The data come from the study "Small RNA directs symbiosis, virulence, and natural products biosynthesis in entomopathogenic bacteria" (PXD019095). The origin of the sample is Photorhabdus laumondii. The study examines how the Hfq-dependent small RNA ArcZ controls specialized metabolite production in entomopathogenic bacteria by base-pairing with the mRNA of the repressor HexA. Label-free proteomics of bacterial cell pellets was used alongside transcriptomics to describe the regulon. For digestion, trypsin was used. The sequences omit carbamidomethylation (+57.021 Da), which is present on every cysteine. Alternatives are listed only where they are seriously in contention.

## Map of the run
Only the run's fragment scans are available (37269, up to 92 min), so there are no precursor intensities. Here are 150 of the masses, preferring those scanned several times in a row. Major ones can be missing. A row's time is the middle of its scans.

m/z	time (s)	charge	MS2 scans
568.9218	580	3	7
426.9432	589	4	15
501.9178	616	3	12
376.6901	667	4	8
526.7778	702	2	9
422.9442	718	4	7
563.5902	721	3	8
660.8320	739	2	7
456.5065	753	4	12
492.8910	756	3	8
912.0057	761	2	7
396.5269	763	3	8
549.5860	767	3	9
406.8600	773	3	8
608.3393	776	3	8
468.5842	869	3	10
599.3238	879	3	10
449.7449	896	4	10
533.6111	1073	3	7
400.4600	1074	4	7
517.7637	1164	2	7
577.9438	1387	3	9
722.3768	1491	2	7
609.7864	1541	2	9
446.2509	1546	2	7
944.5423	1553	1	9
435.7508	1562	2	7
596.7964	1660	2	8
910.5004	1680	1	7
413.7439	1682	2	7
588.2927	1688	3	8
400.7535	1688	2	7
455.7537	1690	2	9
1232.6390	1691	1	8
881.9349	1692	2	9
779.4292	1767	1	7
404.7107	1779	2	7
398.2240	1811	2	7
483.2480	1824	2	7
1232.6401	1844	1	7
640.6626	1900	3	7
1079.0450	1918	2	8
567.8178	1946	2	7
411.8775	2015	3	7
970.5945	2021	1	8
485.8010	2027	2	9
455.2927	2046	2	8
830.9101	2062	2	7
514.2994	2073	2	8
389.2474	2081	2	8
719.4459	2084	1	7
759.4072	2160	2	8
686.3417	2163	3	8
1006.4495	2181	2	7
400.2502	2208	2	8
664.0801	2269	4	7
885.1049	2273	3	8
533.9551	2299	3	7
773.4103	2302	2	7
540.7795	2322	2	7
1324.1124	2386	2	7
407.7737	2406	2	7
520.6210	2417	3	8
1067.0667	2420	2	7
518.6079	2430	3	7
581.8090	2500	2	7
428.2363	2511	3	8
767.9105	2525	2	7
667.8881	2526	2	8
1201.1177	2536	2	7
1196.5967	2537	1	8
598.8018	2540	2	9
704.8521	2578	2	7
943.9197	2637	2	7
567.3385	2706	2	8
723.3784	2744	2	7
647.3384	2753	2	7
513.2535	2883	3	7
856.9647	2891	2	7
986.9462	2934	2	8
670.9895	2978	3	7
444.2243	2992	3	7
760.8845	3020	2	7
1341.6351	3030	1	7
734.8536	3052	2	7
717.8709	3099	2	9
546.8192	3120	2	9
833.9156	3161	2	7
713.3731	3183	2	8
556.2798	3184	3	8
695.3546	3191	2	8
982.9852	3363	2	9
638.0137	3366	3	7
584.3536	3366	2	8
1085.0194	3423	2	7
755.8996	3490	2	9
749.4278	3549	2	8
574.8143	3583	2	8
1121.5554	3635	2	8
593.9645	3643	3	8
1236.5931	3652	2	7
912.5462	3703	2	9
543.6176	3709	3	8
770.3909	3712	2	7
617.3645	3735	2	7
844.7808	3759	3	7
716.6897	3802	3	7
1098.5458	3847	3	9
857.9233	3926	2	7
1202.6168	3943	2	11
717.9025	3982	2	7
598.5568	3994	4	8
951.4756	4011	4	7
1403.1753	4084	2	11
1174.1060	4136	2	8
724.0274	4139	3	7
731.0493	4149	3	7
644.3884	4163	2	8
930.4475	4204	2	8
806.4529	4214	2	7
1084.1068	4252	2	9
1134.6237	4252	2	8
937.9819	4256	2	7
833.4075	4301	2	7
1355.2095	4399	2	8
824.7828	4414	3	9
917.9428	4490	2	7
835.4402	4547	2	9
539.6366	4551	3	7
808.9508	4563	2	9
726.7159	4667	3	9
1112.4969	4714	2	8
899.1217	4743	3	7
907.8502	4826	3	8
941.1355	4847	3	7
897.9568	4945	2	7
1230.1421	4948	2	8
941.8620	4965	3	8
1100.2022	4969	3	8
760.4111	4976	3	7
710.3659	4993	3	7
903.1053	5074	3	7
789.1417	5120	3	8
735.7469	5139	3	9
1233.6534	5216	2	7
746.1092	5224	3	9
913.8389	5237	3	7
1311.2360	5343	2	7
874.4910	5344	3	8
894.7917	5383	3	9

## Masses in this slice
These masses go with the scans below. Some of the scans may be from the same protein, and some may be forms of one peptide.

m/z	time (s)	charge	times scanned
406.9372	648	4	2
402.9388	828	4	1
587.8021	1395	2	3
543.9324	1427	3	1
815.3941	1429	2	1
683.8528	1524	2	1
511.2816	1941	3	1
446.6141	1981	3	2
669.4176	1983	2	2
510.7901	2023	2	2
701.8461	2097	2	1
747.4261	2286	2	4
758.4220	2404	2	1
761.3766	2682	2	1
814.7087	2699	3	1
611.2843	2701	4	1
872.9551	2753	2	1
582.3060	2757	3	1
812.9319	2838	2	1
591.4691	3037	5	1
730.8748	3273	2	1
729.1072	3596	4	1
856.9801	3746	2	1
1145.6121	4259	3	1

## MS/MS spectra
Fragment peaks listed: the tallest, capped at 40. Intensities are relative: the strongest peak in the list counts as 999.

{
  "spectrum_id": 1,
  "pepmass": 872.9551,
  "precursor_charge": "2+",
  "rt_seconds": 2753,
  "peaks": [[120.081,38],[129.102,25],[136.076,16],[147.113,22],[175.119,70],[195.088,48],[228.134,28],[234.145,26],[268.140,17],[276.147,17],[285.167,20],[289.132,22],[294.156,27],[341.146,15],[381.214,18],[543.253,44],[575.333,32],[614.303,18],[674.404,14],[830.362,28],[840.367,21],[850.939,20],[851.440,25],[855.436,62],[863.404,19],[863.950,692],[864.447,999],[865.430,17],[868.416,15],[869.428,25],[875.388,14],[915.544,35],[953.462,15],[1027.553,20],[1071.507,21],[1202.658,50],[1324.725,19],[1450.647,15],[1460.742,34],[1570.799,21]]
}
Match: QREEGTEQLVGLVMR
Confidence in the match: secure
From: Aminomethyltransferase (gcvT, Q7N197)
Explained peaks: y1 = 175.119, b2-17 = 268.140, b2 = 285.167, y2-17 = 289.132, b4 = 543.253, y5 = 575.333, b11(2+) = 614.303, y6 = 674.404, b7 = 830.362, prec-18(2+) = 863.950, prec-17(2+) = 864.447, y8 = 915.544, y9-17 = 1027.553, b9 = 1071.507, y11 = 1202.658, y13 = 1460.742, b14 = 1570.799

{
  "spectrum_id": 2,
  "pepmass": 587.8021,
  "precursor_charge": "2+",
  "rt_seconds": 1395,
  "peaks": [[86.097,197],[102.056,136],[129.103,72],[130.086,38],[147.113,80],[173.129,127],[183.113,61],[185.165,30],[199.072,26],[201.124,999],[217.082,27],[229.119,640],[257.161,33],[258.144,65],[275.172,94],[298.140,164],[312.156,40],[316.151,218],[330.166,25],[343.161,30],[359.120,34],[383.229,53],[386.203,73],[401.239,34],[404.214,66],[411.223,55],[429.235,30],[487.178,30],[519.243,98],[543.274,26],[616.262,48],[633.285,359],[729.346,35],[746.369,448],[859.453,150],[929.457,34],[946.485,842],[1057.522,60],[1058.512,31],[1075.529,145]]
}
Match: VESLLNDEQK
Confidence in the match: secure
From: Aminomethyltransferase (gcvT, Q7N197)
Explained peaks: Imm-L/I = 86.097, Imm-E = 102.056, y1-18 = 129.103, y1-17 = 130.086, y1 = 147.113, int(ES-18) = 199.072, a2 = 201.124, int(ES) = 217.082, b2 = 229.119, y2-18 = 257.161, y2-17 = 258.144, y2 = 275.172, b3-18 = 298.140, int(ESL-18) = 312.156, b3 = 316.151, int(ESL) = 330.166, int(LND) = 343.161, int(NDE) = 359.120, y3-18 = 386.203, a4 = 401.239, y3 = 404.214, b4-18 = 411.223, b4 = 429.235, int(NDEQ) = 487.178, y4 = 519.243, y5-17 = 616.262, y5 = 633.285, y6-17 = 729.346, y6 = 746.369, y7 = 859.453, y8-17 = 929.457, y8 = 946.485, y9-18 = 1057.522, y9-18+i = 1058.512, y9 = 1075.529

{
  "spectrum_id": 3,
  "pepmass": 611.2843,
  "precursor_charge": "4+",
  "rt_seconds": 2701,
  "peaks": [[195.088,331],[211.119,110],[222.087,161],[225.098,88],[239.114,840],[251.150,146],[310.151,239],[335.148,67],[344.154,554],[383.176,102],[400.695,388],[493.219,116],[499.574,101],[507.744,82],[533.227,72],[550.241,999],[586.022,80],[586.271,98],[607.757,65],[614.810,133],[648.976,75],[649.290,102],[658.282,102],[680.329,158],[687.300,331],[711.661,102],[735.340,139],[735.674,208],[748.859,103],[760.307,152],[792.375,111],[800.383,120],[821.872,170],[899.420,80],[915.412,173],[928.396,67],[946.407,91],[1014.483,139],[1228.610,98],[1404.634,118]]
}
Match: THAGMFDVSHMTIVDLHGTGCR
Confidence in the match: secure
From: Aminomethyltransferase (gcvT, Q7N197)
Explained peaks: int(HG) = 195.088, a2 = 211.119, int(SH) = 225.098, b2 = 239.114, int(LH) = 251.150, b3 = 310.151, y2 = 335.148, y6(2+) = 344.154, y7(2+) = 400.695, y4 = 493.219, y13(3+) = 499.574, y9(2+) = 507.744, y5 = 550.241, y21(4+) = 586.022, y21(4+)+i = 586.271, b11(2+) = 607.757, y11(2+) = 614.810, y17(3+) = 648.976, b12(2+) = 658.282, y12(2+) = 680.329, y6 = 687.300, y19(3+) = 711.661, y20(3+) = 735.340, y20(3+)+i = 735.674, y13(2+) = 748.859, b7 = 760.307, y14(2+) = 792.375, y7 = 800.383, b15(2+) = 821.872, y16(2+) = 899.420, y8 = 915.412, b9-18 = 928.396, b9 = 946.407, y9 = 1014.483, y11 = 1228.610

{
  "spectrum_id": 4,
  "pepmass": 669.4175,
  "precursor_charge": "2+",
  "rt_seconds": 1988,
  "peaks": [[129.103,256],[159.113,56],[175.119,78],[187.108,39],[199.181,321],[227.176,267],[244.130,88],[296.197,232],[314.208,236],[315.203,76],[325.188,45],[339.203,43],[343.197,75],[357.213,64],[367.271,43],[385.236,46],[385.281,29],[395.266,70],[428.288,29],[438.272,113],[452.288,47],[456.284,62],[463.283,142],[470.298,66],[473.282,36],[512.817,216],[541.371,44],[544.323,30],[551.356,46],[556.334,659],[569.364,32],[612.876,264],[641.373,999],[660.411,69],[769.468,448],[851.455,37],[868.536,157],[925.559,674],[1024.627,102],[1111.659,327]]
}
Match: LLSVGVKPAGLGAR
Confidence in the match: secure
From: Aminomethyltransferase (gcvT, Q7N197)
Explained peaks: int(SV-28) = 159.113, y1 = 175.119, int(SV) = 187.108, a2 = 199.181, b2 = 227.176, int(SVG) = 244.130, b3-18 = 296.197, b3 = 314.208, int(PAGL) = 339.203, int(SVGV) = 343.197, int(LSVG) = 357.213, y8(2+) = 385.236, b4-18 = 395.266, b5-18 = 452.288, y10(2+) = 463.283, b5 = 470.298, y5 = 473.282, y11(2+) = 512.817, a6 = 541.371, y6 = 544.323, b6-18 = 551.356, y12(2+) = 556.334, b6 = 569.364, y13(2+) = 612.876, y7 = 641.373, prec-18(2+) = 660.411, y8 = 769.468, y9 = 868.536, y10 = 925.559, y11 = 1024.627, y12 = 1111.659

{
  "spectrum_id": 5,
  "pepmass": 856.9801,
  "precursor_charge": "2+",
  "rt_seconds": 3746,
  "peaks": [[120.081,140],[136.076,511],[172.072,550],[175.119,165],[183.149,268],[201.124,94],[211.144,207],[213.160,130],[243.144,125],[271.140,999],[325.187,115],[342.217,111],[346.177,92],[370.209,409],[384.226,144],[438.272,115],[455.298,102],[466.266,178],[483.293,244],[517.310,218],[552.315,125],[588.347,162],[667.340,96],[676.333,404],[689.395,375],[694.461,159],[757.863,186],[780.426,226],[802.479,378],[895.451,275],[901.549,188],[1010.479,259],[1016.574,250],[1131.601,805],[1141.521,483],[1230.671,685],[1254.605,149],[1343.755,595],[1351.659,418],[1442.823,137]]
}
Match: GNVVLVDDVITAGTAIR
Confidence in the match: secure
From: Orotate phosphoribosyltransferase (pyrE, Q7MY25)
Explained peaks: b2 = 172.072, y1 = 175.119, int(VL) = 213.160, a3 = 243.144, b3 = 271.140, y3-17 = 342.217, b4 = 370.209, a5 = 455.298, b5-17 = 466.266, b5 = 483.293, y5 = 517.310, y6 = 588.347, y7 = 689.395, y8 = 802.479, y9 = 901.549, y10 = 1016.574, y11 = 1131.601, y12 = 1230.671, y13 = 1343.755, y14 = 1442.823

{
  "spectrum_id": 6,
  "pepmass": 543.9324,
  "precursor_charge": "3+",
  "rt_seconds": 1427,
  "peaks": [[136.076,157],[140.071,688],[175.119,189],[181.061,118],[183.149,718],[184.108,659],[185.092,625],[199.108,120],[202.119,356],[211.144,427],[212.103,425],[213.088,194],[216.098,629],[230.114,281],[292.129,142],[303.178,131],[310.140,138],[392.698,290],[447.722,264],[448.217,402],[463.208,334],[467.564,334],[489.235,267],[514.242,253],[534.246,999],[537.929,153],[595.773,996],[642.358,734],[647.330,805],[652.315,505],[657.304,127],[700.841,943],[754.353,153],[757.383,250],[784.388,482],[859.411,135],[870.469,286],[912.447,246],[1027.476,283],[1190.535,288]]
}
Match: QTPLYDQHLACGAR
Confidence in the match: secure
From: Aminomethyltransferase (gcvT, Q7N197)
Explained peaks: Imm-Y = 136.076, y1 = 175.119, int(PL-28) = 183.149, int(TP) = 199.108, a2 = 202.119, int(PL) = 211.144, b2-18 = 212.103, b2-17 = 213.088, b2 = 230.114, y3 = 303.178, b3-17 = 310.140, y7(2+) = 392.698, y8-17(2+) = 448.217, y4 = 463.208, y12(3+) = 467.564, int(PLYD) = 489.235, y9(2+) = 514.242, y5 = 534.246, prec-18(3+) = 537.929, y10(2+) = 595.773, y6 = 647.330, y11(2+) = 652.315, y12(2+) = 700.841, int(PLYDQH) = 754.353, y7 = 784.388, y8 = 912.447, y9 = 1027.476, y10 = 1190.535

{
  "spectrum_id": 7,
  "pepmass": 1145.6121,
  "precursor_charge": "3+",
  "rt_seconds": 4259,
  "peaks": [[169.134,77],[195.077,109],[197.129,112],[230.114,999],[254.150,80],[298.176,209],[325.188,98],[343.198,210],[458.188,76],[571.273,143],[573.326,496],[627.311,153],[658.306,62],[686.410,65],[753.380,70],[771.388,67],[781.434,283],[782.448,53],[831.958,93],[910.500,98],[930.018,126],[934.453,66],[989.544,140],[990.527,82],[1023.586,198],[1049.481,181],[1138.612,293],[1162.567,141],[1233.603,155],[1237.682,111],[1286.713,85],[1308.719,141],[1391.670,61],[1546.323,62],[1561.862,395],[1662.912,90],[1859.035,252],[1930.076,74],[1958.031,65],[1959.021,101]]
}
Match: no peptide assigned
Part of the spectrum fits: TQLPSGSELSLYDIAPVTPGVAVDLSHIPTEVK, charge 3, m/z 1145.28; its peaks: b2 = 230.114, b3 = 343.198, y5 = 573.326, y6 = 686.410, y8 = 910.500, y9 = 1023.586, y10 = 1138.612, y11 = 1237.682, y12 = 1308.719, b13 = 1391.670, y15 = 1561.862, y16 = 1662.912, y18 = 1859.035, y19 = 1930.076

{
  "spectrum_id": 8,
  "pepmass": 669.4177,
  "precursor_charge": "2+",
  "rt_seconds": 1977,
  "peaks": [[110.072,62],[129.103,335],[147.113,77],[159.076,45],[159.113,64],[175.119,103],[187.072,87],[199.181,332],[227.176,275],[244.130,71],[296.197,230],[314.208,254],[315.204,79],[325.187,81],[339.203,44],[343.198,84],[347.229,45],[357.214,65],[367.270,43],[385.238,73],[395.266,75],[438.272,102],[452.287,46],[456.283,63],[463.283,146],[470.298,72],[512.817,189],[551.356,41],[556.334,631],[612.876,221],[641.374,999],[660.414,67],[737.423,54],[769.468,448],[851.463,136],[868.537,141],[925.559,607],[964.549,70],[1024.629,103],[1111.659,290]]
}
Same precursor as scan 4 and at about the same time. Recurring here: scan 4's y9, y10, y10(2+), y11, y11(2+), y12, y12(2+) and y13(2+).
Match: LLSVGVKPAGLGAR
Confidence in the match: secure
From: Aminomethyltransferase (gcvT, Q7N197)
Explained peaks: y1 = 175.119, a2 = 199.181, b2 = 227.176, int(SVG) = 244.130, b3-18 = 296.197, b3 = 314.208, int(PAGL) = 339.203, int(SVGV) = 343.198, int(LSVG) = 357.214, y8(2+) = 385.238, b4-18 = 395.266, b5-18 = 452.287, y10(2+) = 463.283, b5 = 470.298, y11(2+) = 512.817, b6-18 = 551.356, y12(2+) = 556.334, y13(2+) = 612.876, y7 = 641.374, prec-18(2+) = 660.414, y8 = 769.468, y9 = 868.537, y10 = 925.559, y11 = 1024.629, y12 = 1111.659
Likely co-fragmented peptide: GESTINYQVSLK, charge 2, m/z 669.85; its peaks: y1 = 147.113, b2 = 187.072, y3 = 347.229, y6 = 737.423, y7 = 851.463, y8 = 964.549

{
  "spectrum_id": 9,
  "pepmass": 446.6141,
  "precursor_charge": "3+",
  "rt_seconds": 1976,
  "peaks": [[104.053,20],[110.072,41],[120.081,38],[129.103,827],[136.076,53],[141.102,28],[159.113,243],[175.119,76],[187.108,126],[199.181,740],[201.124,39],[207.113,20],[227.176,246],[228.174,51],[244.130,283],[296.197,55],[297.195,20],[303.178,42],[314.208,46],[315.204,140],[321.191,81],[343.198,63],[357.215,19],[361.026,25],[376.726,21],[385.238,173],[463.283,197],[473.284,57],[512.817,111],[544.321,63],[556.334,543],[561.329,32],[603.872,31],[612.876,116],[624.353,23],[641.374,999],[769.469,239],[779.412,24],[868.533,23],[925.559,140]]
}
The same neutral mass as scan 4, in a different charge state and at about the same time. Shared peaks include that scan's y8, y8(2+), y9, y10, y10(2+), y11(2+), y12(2+) and y13(2+).
Match: LLSVGVKPAGLGAR
Confidence in the match: secure
From: Aminomethyltransferase (gcvT, Q7N197)
Explained peaks: int(SV-28) = 159.113, y1 = 175.119, int(SV) = 187.108, a2 = 199.181, int(LS) = 201.124, b2 = 227.176, int(VK) = 228.174, int(SVG) = 244.130, b3-18 = 296.197, int(KPA) = 297.195, y3 = 303.178, b3 = 314.208, y7(2+) = 321.191, int(SVGV) = 343.198, int(LSVG) = 357.215, y8-17(2+) = 376.726, y8(2+) = 385.238, y10(2+) = 463.283, y5 = 473.284, y11(2+) = 512.817, y6 = 544.321, y12(2+) = 556.334, y13-18(2+) = 603.872, y13(2+) = 612.876, y7-17 = 624.353, y7 = 641.374, y8 = 769.469, y9 = 868.533, y10 = 925.559

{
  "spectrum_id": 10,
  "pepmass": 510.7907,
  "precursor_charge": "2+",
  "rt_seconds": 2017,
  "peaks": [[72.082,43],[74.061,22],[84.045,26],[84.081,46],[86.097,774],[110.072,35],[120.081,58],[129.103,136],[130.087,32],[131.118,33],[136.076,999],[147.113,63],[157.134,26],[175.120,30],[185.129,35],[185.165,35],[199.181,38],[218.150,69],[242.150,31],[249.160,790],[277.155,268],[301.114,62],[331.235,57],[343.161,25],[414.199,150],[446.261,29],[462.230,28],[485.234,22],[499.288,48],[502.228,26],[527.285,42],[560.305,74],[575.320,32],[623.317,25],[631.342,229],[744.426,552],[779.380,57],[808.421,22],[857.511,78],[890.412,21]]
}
Match: YLLANDIAK
Confidence in the match: secure
From: Aminomethyltransferase (gcvT, Q7N197)
Explained peaks: Imm-K-17 = 84.081, Imm-L/I = 86.097, y1-18 = 129.103, y1-17 = 130.087, Imm-Y = 136.076, y1 = 147.113, int(LA-28) = 157.134, int(LA) = 185.129, y2 = 218.150, a2 = 249.160, b2 = 277.155, int(AND) = 301.114, y3 = 331.235, int(NDI) = 343.161, int(LAND) = 414.199, y4 = 446.261, y5 = 560.305, b5 = 575.320, y6 = 631.342, y7 = 744.426, y8 = 857.511

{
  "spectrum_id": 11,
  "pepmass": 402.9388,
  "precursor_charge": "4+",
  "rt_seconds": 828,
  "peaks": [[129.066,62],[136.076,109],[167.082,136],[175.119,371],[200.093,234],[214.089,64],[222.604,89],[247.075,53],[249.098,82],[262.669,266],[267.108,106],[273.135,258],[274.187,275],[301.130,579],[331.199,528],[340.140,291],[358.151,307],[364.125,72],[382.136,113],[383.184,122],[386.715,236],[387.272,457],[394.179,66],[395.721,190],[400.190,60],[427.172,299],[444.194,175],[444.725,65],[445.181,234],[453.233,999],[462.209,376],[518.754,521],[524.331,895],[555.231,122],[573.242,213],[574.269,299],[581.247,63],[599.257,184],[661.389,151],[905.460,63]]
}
Match: HYGSQMDEHHIVR
Confidence in the match: secure
From: Aminomethyltransferase (gcvT, Q7N197)
Explained peaks: Imm-Y = 136.076, y1 = 175.119, b4-18(2+) = 214.089, int(MD) = 247.075, int(EH-18) = 249.098, y4(2+) = 262.669, int(EH) = 267.108, a2 = 273.135, y2 = 274.187, b2 = 301.130, y5(2+) = 331.199, b3-18 = 340.140, b3 = 358.151, int(DEH-18) = 364.125, int(DEH) = 382.136, y6-18(2+) = 386.715, y3 = 387.272, y6(2+) = 395.721, b4-18 = 427.172, b4 = 445.181, y7(2+) = 453.233, y8(2+) = 518.754, y4 = 524.331, b5-18 = 555.231, b5 = 573.242, y9-17(2+) = 574.269, y5 = 661.389, y7 = 905.460

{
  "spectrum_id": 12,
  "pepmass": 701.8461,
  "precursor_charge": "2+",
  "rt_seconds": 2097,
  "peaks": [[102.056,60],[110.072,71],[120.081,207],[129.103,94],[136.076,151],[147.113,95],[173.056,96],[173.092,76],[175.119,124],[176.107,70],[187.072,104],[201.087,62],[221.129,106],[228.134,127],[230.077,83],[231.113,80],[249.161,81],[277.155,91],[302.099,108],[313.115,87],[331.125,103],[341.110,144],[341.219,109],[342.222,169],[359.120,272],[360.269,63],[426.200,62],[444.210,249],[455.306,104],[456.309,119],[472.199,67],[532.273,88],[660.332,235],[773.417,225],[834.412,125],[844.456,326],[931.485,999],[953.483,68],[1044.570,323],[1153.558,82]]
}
Match: GN[Deamidated]GEISAIQEVER
Confidence in the match: secure
From: Orotate phosphoribosyltransferase (pyrE, Q7MY25)
Explained peaks: Imm-E = 102.056, b2 = 173.056, y1 = 175.119, int(GE) = 187.072, b3 = 230.077, int(N[Deamidated]GE) = 302.099, a4 = 331.125, b4-18 = 341.110, b4 = 359.120, a5 = 444.210, b5 = 472.199, y4 = 532.273, y5 = 660.332, y6 = 773.417, y7 = 844.456, y8 = 931.485, y9 = 1044.570

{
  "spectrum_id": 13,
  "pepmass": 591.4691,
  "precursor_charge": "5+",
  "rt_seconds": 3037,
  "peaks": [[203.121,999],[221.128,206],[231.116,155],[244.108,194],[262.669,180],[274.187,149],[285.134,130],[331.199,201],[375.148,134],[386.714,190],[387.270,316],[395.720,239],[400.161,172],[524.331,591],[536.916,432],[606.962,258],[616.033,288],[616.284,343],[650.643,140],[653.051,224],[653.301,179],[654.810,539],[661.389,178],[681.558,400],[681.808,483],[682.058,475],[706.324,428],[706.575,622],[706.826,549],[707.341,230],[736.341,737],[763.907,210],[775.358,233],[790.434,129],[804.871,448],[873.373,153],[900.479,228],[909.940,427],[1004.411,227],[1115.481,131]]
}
Relative to scan 11, this peptide measures about 1344.58 Da heavier. Recurring here: scan 11's y2, y3, y4, y4(2+), y5, y5(2+) and y6(2+).
Match: MVDFHGWMMPLHYGSQMDEHHIVR
Confidence in the match: secure
From: Aminomethyltransferase (gcvT, Q7N197)
Explained peaks: a2 = 203.121, b2 = 231.116, int(GW) = 244.108, y4(2+) = 262.669, y2 = 274.187, int(FH) = 285.134, y5(2+) = 331.199, int(GWM) = 375.148, y6-18(2+) = 386.714, y3 = 387.270, y6(2+) = 395.720, int(DFH) = 400.161, y4 = 524.331, y13(3+) = 536.916, y15(3+) = 606.962, y16(3+) = 650.643, y11(2+) = 654.810, y5 = 661.389, y12(2+) = 736.341, y19(3+) = 775.358, y6 = 790.434, y13(2+) = 804.871, b7 = 873.373, y15(2+) = 909.940, b8 = 1004.411

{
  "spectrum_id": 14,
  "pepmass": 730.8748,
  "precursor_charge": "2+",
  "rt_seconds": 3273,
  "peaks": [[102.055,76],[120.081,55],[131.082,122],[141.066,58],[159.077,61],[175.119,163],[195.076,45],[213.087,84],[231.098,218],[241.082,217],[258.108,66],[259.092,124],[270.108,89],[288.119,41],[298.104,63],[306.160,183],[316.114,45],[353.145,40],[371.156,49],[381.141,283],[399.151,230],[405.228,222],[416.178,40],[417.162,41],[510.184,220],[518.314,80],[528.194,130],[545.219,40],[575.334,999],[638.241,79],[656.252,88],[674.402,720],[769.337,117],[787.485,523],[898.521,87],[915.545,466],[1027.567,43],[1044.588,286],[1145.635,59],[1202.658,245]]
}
Against scan 1, this peptide measures about 284.16 Da lighter. Recurring here: scan 1's y1, y5, y6, y8 and y11. Shifted by that mass: scan 1's b4 to 259.092 (b2 here).
Match: EEGTEQLVGLVMR
Confidence in the match: secure
From: Aminomethyltransferase (gcvT, Q7N197)
Explained peaks: a1 = 102.055, int(GT-28) = 131.082, int(GT-18) = 141.066, int(GT) = 159.077, y1 = 175.119, a2 = 231.098, b2-18 = 241.082, int(EQ) = 258.108, b2 = 259.092, a3 = 288.119, b3-18 = 298.104, y2 = 306.160, b3 = 316.114, b4-18 = 399.151, y3 = 405.228, int(GTEQ) = 416.178, b4 = 417.162, y4 = 518.314, b5-18 = 528.194, y5 = 575.334, b6-18 = 656.252, y6 = 674.402, b7-18 = 769.337, y7 = 787.485, y8-17 = 898.521, y8 = 915.545, y9-17 = 1027.567, y9 = 1044.588, y10 = 1145.635, y11 = 1202.658

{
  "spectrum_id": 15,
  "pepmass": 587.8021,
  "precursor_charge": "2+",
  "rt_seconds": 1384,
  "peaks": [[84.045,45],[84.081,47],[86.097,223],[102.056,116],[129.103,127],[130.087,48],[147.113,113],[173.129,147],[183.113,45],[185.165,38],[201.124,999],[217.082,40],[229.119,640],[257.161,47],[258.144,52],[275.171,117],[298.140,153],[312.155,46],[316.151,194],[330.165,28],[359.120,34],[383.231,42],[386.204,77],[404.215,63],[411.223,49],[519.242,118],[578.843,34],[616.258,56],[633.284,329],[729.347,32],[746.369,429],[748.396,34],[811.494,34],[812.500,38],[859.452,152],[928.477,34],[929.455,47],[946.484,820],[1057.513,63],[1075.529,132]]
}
The same precursor as scan 2 and at about the same time. Recurring here: that scan's y2, y3, y4, y5, y6, y7, y8 and y9.
Match: VESLLNDEQK
Confidence in the match: secure
From: Aminomethyltransferase (gcvT, Q7N197)
Explained peaks: Imm-E-18 = 84.045, Imm-K-17 = 84.081, Imm-L/I = 86.097, Imm-E = 102.056, y1-18 = 129.103, y1-17 = 130.087, y1 = 147.113, a2 = 201.124, int(ES) = 217.082, b2 = 229.119, y2-18 = 257.161, y2-17 = 258.144, y2 = 275.171, b3-18 = 298.140, int(ESL-18) = 312.155, b3 = 316.151, int(ESL) = 330.165, int(NDE) = 359.120, y3-18 = 386.204, y3 = 404.215, b4-18 = 411.223, y4 = 519.242, y5-17 = 616.258, y5 = 633.284, y6-17 = 729.347, y6 = 746.369, y7 = 859.452, y8-18 = 928.477, y8-17 = 929.455, y8 = 946.484, y9-18 = 1057.513, y9 = 1075.529

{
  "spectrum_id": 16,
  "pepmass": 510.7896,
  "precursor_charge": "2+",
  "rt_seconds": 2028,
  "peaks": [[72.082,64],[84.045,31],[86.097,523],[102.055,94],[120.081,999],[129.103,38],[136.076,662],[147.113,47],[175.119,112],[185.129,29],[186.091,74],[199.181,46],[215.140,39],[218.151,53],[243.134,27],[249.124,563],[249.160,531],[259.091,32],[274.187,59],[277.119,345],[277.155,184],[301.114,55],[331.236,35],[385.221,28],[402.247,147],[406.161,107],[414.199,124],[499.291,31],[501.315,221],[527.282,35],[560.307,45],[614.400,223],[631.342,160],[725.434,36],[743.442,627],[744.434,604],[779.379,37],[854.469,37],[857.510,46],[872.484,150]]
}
The same precursor as scan 10 and at about the same time. Shared peaks include scan 10's b2, y1, y2, y3, y5, y6, y7 and y8.
Match: YLLANDIAK
Confidence in the match: secure
From: Aminomethyltransferase (gcvT, Q7N197)
Explained peaks: Imm-L/I = 86.097, y1-18 = 129.103, Imm-Y = 136.076, y1 = 147.113, y2 = 218.151, a2 = 249.160, b2 = 277.155, int(AND) = 301.114, y3 = 331.236, int(LAND) = 414.199, y5 = 560.307, y6 = 631.342, y7 = 744.434, y8 = 857.510

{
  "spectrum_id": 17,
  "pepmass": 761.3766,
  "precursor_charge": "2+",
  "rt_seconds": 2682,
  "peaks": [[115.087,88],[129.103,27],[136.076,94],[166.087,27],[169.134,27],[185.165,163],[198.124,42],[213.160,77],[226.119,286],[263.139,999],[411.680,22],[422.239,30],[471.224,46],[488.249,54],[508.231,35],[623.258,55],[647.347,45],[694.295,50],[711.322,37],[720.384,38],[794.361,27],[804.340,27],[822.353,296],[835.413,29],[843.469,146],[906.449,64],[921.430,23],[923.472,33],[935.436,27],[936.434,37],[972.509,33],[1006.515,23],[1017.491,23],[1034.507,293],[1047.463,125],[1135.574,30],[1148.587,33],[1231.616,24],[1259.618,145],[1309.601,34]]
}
Match: unassigned

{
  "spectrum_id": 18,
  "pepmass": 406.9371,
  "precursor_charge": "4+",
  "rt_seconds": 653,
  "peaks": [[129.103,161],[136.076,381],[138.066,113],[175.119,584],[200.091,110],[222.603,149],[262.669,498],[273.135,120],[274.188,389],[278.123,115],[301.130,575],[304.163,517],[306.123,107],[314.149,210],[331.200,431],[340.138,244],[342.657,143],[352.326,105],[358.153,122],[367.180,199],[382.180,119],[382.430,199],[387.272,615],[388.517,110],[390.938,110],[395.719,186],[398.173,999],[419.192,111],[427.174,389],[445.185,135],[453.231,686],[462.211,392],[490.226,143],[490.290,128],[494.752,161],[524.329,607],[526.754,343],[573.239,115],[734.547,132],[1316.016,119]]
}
Compared with scan 11, the neutral mass is about 15.99 Da heavier. Recurring here: scan 11's y1, y2, y3, y4, y4(2+), y5(2+), y6(2+) and y7(2+). Shifted by that mass, divided by the ion's charge: scan 11's y8(2+) to 526.754.
Match: HYGSQM[Oxidation]DEHHIVR
Confidence in the match: secure
From: Aminomethyltransferase (gcvT, Q7N197)
Explained peaks: Imm-Y = 136.076, y1 = 175.119, y4(2+) = 262.669, a2 = 273.135, y2 = 274.188, b5-18(2+) = 278.123, b2 = 301.130, y5(2+) = 331.200, b3-18 = 340.138, b3 = 358.153, y3 = 387.272, prec-64(4+) = 390.938, y6(2+) = 395.719, b4-18 = 427.174, b4 = 445.185, y7(2+) = 453.231, y8-64(2+) = 494.752, y4 = 524.329, y8(2+) = 526.754, b5 = 573.239

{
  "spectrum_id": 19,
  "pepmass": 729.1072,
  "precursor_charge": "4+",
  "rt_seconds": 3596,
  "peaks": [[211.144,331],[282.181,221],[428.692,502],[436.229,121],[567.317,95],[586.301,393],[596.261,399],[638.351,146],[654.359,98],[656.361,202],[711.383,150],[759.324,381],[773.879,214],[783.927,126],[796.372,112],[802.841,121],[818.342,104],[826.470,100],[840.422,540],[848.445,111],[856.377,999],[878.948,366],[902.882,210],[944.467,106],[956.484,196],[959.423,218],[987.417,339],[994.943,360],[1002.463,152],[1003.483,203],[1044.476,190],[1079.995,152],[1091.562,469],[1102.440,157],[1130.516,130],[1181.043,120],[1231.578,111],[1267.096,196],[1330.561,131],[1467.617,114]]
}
Match: GIPIATTTAVALAEHHDIDMPYCFNR
Confidence in the match: secure
From: Orotate phosphoribosyltransferase (pyrE, Q7MY25)
Explained peaks: int(IP) = 211.144, int(PIA) = 282.181, y6(2+) = 428.692, y3 = 436.229, y4 = 596.261, y5 = 759.324, y12(2+) = 802.841, b9 = 826.470, y6 = 856.377, y14(2+) = 902.882, y15(2+) = 959.423, y7 = 987.417, y16(2+) = 994.943, y17(2+) = 1044.476, y18(2+) = 1079.995, y8 = 1102.440, y19(2+) = 1130.516, y20(2+) = 1181.043, y22(2+) = 1267.096, y10 = 1330.561, y11 = 1467.617

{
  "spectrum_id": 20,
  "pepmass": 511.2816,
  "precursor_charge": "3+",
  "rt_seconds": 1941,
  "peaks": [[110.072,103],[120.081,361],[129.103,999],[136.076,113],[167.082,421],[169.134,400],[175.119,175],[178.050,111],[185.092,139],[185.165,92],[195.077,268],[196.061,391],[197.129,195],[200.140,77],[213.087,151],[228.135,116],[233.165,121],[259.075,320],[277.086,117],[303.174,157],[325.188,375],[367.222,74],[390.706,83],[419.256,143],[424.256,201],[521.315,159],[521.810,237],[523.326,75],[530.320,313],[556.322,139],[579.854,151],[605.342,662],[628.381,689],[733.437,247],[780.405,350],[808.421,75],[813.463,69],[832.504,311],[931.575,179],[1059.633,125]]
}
Match: EM[Oxidation]PVQVVKPSFVR
Confidence in the match: secure
From: Aminomethyltransferase (gcvT, Q7N197)
Explained peaks: Imm-F = 120.081, int(PS-18) = 167.082, int(PV-28) = 169.134, y1 = 175.119, int(PS) = 185.092, int(PV) = 197.129, int(VQ-28) = 200.140, b2-64 = 213.087, int(VQ) = 228.135, b2-18 = 259.075, b2 = 277.086, y5(2+) = 303.174, int(PVQ) = 325.188, y6(2+) = 367.222, y11(3+) = 419.256, int(PVQV) = 424.256, y9-18(2+) = 521.315, y9-17(2+) = 521.810, int(PVQVV) = 523.326, y9(2+) = 530.320, y10(2+) = 579.854, y5 = 605.342, y11(2+) = 628.381, y6 = 733.437, y7 = 832.504, y8 = 931.575, y9 = 1059.633

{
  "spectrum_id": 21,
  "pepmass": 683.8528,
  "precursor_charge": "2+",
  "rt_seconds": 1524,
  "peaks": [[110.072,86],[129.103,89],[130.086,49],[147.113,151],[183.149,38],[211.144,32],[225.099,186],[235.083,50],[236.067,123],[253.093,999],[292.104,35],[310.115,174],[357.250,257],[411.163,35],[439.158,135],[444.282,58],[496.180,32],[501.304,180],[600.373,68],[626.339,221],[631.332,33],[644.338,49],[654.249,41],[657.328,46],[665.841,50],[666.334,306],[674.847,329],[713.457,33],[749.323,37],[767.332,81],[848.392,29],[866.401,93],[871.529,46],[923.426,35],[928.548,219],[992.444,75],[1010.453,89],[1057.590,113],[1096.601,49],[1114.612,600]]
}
Match: DHGEGGTLVGSPLK
Confidence in the match: secure
From: Orotate phosphoribosyltransferase (pyrE, Q7MY25)
Explained peaks: Imm-H = 110.072, y1-18 = 129.103, y1-17 = 130.086, y1 = 147.113, int(PL-28) = 183.149, int(PL) = 211.144, a2 = 225.099, b2-18 = 235.083, b2 = 253.093, b3-18 = 292.104, b3 = 310.115, y3 = 357.250, a4 = 411.163, b4 = 439.158, y4 = 444.282, b5 = 496.180, y5 = 501.304, y6 = 600.373, y13(2+) = 626.339, b7 = 654.249, prec-18(2+) = 674.847, y7 = 713.457, b8-18 = 749.323, b8 = 767.332, b9-18 = 848.392, b9 = 866.401, y9 = 871.529, b10 = 923.426, y10 = 928.548, b11-18 = 992.444, b11 = 1010.453, y11 = 1057.590, y12-18 = 1096.601, y12 = 1114.612

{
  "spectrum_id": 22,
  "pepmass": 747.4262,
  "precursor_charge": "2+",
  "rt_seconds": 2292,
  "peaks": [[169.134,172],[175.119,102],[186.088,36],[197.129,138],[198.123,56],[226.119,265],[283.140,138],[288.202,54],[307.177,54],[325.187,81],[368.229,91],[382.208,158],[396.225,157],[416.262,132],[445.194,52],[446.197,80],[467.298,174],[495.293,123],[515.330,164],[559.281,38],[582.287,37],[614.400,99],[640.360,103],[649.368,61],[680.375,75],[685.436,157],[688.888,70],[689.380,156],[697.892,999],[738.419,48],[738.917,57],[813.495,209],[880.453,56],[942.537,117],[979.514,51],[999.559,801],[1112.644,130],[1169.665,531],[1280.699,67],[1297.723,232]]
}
Match: VPQGIGEQAVVQIR
Confidence in the match: secure
From: Aminomethyltransferase (gcvT, Q7N197)
Explained peaks: a2 = 169.134, y1 = 175.119, int(QG) = 186.088, b2 = 197.129, int(PQ-28) = 198.123, int(PQ) = 226.119, int(PQG) = 283.140, y2 = 288.202, b3-18 = 307.177, b3 = 325.187, b4 = 382.208, int(PQGI) = 396.225, y3 = 416.262, a5 = 467.298, b5 = 495.293, y4 = 515.330, int(PQGIGE) = 582.287, y5 = 614.400, y12-18(2+) = 640.360, y12(2+) = 649.368, y6 = 685.436, y13-18(2+) = 688.888, y13-17(2+) = 689.380, y13(2+) = 697.892, prec-18(2+) = 738.419, prec-17(2+) = 738.917, y7 = 813.495, b9 = 880.453, y8 = 942.537, b10 = 979.514, y9 = 999.559, y10 = 1112.644, y11 = 1169.665, y12-17 = 1280.699, y12 = 1297.723

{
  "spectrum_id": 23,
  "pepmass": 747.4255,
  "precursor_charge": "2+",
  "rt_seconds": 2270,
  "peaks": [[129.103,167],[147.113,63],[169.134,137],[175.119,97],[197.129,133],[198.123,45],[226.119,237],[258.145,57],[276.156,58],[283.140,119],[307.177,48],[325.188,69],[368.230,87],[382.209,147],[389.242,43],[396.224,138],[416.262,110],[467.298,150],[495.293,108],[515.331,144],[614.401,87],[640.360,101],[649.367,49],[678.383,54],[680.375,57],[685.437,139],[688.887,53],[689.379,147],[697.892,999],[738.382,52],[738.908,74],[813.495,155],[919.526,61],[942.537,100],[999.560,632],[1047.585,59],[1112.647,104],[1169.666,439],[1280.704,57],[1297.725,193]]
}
The same precursor as scan 22 and at about the same time. Recurring here: scan 22's y7, y8, y9, y10, y11, y12, y12(2+) and y13(2+).
Match: VPQGIGEQAVVQIR
Confidence in the match: secure
From: Aminomethyltransferase (gcvT, Q7N197)
Explained peaks: a2 = 169.134, y1 = 175.119, b2 = 197.129, int(PQ-28) = 198.123, int(PQ) = 226.119, int(PQG) = 283.140, b3-18 = 307.177, b3 = 325.188, b4 = 382.209, int(PQGI) = 396.224, y3 = 416.262, a5 = 467.298, b5 = 495.293, y4 = 515.331, y5 = 614.401, y12-18(2+) = 640.360, y12(2+) = 649.367, y6 = 685.437, y13-18(2+) = 688.887, y13-17(2+) = 689.379, y13(2+) = 697.892, prec-17(2+) = 738.908, y7 = 813.495, y8 = 942.537, y9 = 999.560, y10 = 1112.647, y11 = 1169.666, y12-17 = 1280.704, y12 = 1297.725

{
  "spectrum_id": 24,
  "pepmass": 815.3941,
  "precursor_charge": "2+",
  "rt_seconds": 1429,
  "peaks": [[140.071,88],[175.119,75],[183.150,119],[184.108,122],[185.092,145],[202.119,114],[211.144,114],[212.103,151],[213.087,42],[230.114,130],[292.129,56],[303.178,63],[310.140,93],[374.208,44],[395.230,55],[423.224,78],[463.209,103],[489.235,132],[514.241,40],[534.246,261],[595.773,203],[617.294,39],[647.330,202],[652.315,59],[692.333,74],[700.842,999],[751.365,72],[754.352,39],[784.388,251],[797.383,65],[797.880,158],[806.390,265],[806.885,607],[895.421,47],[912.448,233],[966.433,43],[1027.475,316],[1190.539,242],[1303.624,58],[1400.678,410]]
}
Same neutral mass as scan 6, in a different charge state and at about the same time. The peaks in common include that scan's y7, y8, y9, y9(2+), y10, y10(2+), y11(2+) and y12(2+).
Match: QTPLYDQHLACGAR
Confidence in the match: secure
From: Aminomethyltransferase (gcvT, Q7N197)
Explained peaks: y1 = 175.119, int(PL-28) = 183.150, a2 = 202.119, int(PL) = 211.144, b2-18 = 212.103, b2-17 = 213.087, b2 = 230.114, y3 = 303.178, b3-17 = 310.140, int(PLY) = 374.208, b4-17 = 423.224, y4 = 463.209, int(PLYD) = 489.235, y9(2+) = 514.241, y5 = 534.246, y10(2+) = 595.773, int(PLYDQ) = 617.294, y6 = 647.330, y11(2+) = 652.315, y12-17(2+) = 692.333, y12(2+) = 700.842, y13(2+) = 751.365, int(PLYDQH) = 754.352, y7 = 784.388, prec-18(2+) = 806.390, prec-17(2+) = 806.885, y8-17 = 895.421, y8 = 912.448, b8-17 = 966.433, y9 = 1027.475, y10 = 1190.539, y11 = 1303.624, y12 = 1400.678

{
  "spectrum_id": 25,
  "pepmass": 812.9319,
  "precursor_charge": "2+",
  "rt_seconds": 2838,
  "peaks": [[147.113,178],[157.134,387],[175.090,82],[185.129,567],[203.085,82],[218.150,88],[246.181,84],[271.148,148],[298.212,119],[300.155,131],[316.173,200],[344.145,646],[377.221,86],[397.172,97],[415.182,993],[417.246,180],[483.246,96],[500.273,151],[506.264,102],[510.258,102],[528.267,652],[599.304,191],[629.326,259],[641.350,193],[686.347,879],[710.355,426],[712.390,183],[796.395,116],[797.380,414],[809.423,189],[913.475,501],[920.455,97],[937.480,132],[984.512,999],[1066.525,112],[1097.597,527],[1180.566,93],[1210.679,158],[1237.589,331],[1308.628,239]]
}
Match: DDLALIAVQGPDAQAK
Confidence in the match: secure
From: Aminomethyltransferase (gcvT, Q7N197)
Explained peaks: y1 = 147.113, int(LA-28) = 157.134, int(LA) = 185.129, y2 = 218.150, int(LAL) = 298.212, int(DLA) = 300.155, b3 = 344.145, b4-18 = 397.172, b4 = 415.182, y4 = 417.246, a5 = 500.273, b5-18 = 510.258, b5 = 528.267, y6 = 629.326, b6 = 641.350, y7 = 686.347, b7 = 712.390, y8-18 = 796.395, y8-17 = 797.380, y9 = 913.475, y10 = 984.512, y11 = 1097.597, y12 = 1210.679

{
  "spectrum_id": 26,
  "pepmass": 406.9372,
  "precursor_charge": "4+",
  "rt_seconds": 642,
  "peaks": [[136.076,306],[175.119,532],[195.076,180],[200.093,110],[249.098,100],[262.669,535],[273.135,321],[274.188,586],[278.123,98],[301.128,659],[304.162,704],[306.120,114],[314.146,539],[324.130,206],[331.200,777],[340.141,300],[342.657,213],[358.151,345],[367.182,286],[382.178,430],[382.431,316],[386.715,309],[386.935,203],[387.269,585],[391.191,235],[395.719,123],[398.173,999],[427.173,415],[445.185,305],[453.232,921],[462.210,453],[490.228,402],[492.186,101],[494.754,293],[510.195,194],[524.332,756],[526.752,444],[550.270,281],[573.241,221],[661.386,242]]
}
The same precursor as scan 18 and at about the same time. Shared peaks include scan 18's y2, y3, y4, y4(2+), y5(2+), y6(2+), y7(2+) and y8(2+).
Match: HYGSQM[Oxidation]DEHHIVR
Confidence in the match: secure
From: Aminomethyltransferase (gcvT, Q7N197)
Explained peaks: Imm-Y = 136.076, y1 = 175.119, y4(2+) = 262.669, a2 = 273.135, y2 = 274.188, b5-18(2+) = 278.123, b2 = 301.128, y5(2+) = 331.200, b3-18 = 340.141, b3 = 358.151, y6-18(2+) = 386.715, y3 = 387.269, y6(2+) = 395.719, b4-18 = 427.173, b4 = 445.185, y7(2+) = 453.232, y8-64(2+) = 494.754, y4 = 524.332, y8(2+) = 526.752, b5 = 573.241, y5 = 661.386

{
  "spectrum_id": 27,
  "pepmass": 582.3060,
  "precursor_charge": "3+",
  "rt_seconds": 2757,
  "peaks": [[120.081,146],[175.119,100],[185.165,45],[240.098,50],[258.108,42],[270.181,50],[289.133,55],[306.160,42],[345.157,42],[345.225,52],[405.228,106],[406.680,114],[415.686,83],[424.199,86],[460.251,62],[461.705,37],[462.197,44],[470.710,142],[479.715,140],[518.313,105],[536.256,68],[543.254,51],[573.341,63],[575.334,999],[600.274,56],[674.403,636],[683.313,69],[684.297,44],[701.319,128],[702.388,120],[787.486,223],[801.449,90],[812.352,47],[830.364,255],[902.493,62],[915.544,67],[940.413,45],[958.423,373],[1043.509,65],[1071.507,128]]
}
The same neutral mass as scan 1, in a different charge state and at about the same time. The peaks in common include that scan's b4, b7, b9, y1, y5, y6 and y8.
Match: QREEGTEQLVGLVMR
Confidence in the match: secure
From: Aminomethyltransferase (gcvT, Q7N197)
Explained peaks: y1 = 175.119, int(EQ-18) = 240.098, int(EQ) = 258.108, int(LVG) = 270.181, y2-17 = 289.133, y2 = 306.160, y3 = 405.228, b7-18(2+) = 406.680, b7(2+) = 415.686, b8-18(2+) = 470.710, b8(2+) = 479.715, y4 = 518.313, b9(2+) = 536.256, b4 = 543.254, y5 = 575.334, b5 = 600.274, y6 = 674.403, b6-18 = 683.313, b6-17 = 684.297, b6 = 701.319, y7 = 787.486, b7-18 = 812.352, b7 = 830.364, y8 = 915.544, b8-18 = 940.413, b8 = 958.423, a9 = 1043.509, b9 = 1071.507

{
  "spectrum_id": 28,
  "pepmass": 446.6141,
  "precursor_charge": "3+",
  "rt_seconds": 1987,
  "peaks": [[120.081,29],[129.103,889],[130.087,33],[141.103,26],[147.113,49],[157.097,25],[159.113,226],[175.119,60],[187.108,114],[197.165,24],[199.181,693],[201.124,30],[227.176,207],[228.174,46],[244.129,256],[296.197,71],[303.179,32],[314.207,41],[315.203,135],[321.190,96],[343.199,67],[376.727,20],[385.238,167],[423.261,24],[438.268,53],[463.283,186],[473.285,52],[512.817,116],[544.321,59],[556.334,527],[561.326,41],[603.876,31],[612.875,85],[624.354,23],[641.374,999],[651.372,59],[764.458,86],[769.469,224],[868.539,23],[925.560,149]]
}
The same precursor as scan 9 and at about the same time. Shared peaks include scan 9's y8, y8(2+), y9, y10, y10(2+), y11(2+), y12(2+) and y13(2+).
Match: LLSVGVKPAGLGAR
Confidence in the match: secure
From: Aminomethyltransferase (gcvT, Q7N197)
Explained peaks: int(VG-28) = 129.103, int(VG) = 157.097, int(SV-28) = 159.113, y1 = 175.119, int(SV) = 187.108, a2 = 199.181, int(LS) = 201.124, b2 = 227.176, int(VK) = 228.174, int(SVG) = 244.129, b3-18 = 296.197, y3 = 303.179, b3 = 314.207, y7(2+) = 321.190, int(SVGV) = 343.199, y8-17(2+) = 376.727, y8(2+) = 385.238, y10(2+) = 463.283, y5 = 473.285, y11(2+) = 512.817, y6 = 544.321, y12(2+) = 556.334, y13-18(2+) = 603.876, y13(2+) = 612.875, y7-17 = 624.354, y7 = 641.374, y8 = 769.469, y9 = 868.539, y10 = 925.560

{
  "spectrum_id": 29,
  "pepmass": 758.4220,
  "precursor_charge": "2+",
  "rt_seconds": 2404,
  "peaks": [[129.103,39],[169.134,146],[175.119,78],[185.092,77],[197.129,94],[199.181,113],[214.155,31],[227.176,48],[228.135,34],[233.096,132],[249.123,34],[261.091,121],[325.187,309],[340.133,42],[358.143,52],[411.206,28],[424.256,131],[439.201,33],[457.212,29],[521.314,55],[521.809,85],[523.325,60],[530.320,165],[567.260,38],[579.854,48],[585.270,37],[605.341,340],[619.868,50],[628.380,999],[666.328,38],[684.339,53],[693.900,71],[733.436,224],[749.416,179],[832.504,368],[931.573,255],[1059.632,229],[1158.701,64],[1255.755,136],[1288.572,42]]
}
Compared with scan 20, the neutral mass is about 15.99 Da lighter. The peaks in common include scan 20's y5, y6, y7, y8, y9, y9(2+), y10(2+) and y11(2+). Shifted by that mass: scan 20's b2 to 261.091.
Match: EMPVQVVKPSFVR
Confidence in the match: secure
From: Aminomethyltransferase (gcvT, Q7N197)
Explained peaks: int(PV-28) = 169.134, y1 = 175.119, int(PS) = 185.092, int(PV) = 197.129, int(VQ) = 228.135, a2 = 233.096, b2 = 261.091, int(PVQ) = 325.187, b3-18 = 340.133, b3 = 358.143, int(PVQV) = 424.256, b4-18 = 439.201, b4 = 457.212, y9-18(2+) = 521.314, y9-17(2+) = 521.809, int(PVQVV) = 523.325, y9(2+) = 530.320, b5-18 = 567.260, y10(2+) = 579.854, b5 = 585.270, y5 = 605.341, y11-17(2+) = 619.868, y11(2+) = 628.380, b6-18 = 666.328, b6 = 684.339, y12(2+) = 693.900, y6 = 733.436, prec-18(2+) = 749.416, y7 = 832.504, y8 = 931.573, y9 = 1059.632, y10 = 1158.701, y11 = 1255.755

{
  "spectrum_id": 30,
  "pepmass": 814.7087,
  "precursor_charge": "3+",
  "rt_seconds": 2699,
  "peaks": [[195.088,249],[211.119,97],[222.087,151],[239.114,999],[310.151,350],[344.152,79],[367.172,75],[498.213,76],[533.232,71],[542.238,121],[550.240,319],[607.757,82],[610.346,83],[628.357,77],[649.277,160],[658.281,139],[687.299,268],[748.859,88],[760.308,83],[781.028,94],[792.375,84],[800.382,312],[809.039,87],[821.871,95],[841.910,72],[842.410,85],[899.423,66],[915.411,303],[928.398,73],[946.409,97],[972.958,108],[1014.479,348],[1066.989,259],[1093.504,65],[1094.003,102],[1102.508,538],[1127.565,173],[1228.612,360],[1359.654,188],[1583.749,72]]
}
The same neutral mass as scan 3, in a different charge state and at about the same time. Shared peaks include scan 3's y6(2+), y7, y8, y9, y11, y13(2+), y14(2+) and y16(2+).
Match: THAGMFDVSHMTIVDLHGTGCR
Confidence in the match: secure
From: Aminomethyltransferase (gcvT, Q7N197)
Explained peaks: int(HG) = 195.088, a2 = 211.119, b2 = 239.114, b3 = 310.151, y6(2+) = 344.152, b4 = 367.172, b5 = 498.213, b10(2+) = 542.238, y5 = 550.240, b11(2+) = 607.757, b12-18(2+) = 649.277, b12(2+) = 658.281, y6 = 687.299, y13(2+) = 748.859, b7 = 760.308, y21(3+) = 781.028, y14(2+) = 792.375, y7 = 800.382, prec-17(3+) = 809.039, b15(2+) = 821.871, y15(2+) = 841.910, y15(2+)+i = 842.410, y16(2+) = 899.423, y8 = 915.411, b9-18 = 928.398, b9 = 946.409, y17(2+) = 972.958, y9 = 1014.479, y19(2+) = 1066.989, y20-18(2+) = 1093.504, y20-17(2+) = 1094.003, y20(2+) = 1102.508, y10 = 1127.565, y11 = 1228.612, y12 = 1359.654, y14 = 1583.749

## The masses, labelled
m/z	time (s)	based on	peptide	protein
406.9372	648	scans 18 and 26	HYGSQM[Oxidation]DEHHIVR	gcvT
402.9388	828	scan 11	HYGSQMDEHHIVR	gcvT
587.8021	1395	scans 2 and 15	VESLLNDEQK	gcvT
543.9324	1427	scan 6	QTPLYDQHLACGAR	gcvT
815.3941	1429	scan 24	QTPLYDQHLACGAR	gcvT
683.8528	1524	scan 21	DHGEGGTLVGSPLK	pyrE
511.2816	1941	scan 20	EM[Oxidation]PVQVVKPSFVR	gcvT
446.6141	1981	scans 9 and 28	LLSVGVKPAGLGAR	gcvT
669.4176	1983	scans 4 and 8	LLSVGVKPAGLGAR	gcvT
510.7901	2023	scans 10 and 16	YLLANDIAK	gcvT
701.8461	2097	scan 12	GN[Deamidated]GEISAIQEVER	pyrE
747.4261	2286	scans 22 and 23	VPQGIGEQAVVQIR	gcvT
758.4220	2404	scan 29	EMPVQVVKPSFVR	gcvT
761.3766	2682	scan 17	unknown	-
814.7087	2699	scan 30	THAGMFDVSHMTIVDLHGTGCR	gcvT
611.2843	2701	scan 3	THAGMFDVSHMTIVDLHGTGCR	gcvT
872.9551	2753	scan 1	QREEGTEQLVGLVMR	gcvT
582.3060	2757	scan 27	QREEGTEQLVGLVMR	gcvT
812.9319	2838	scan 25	DDLALIAVQGPDAQAK	gcvT
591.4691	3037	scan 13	MVDFHGWMMPLHYGSQMDEHHIVR	gcvT
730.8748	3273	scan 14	EEGTEQLVGLVMR	gcvT
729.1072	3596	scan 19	GIPIATTTAVALAEHHDIDMPYCFNR	pyrE
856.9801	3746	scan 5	GNVVLVDDVITAGTAIR	pyrE
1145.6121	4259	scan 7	unknown	-

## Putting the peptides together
- Scans 1, 2, 3, 4, 6, 8, 9, 10, 11, 13, 14, 15, 16, 18, 20, 22, 23, 24, 25, 26, 27, 28, 29 and 30: 12 peptides of Aminomethyltransferase (gcvT, Q7N197). These scans cover residues 4-63, 68-76, 140-165, 211-224, 273-287, 330-343 and 346-358 of its 364 residues.
- Scans 5, 12, 19 and 21: 4 peptides of Orotate phosphoribosyltransferase (pyrE, Q7MY25). These scans cover residues 74-99, 104-134 and 160-172 of its 213 residues.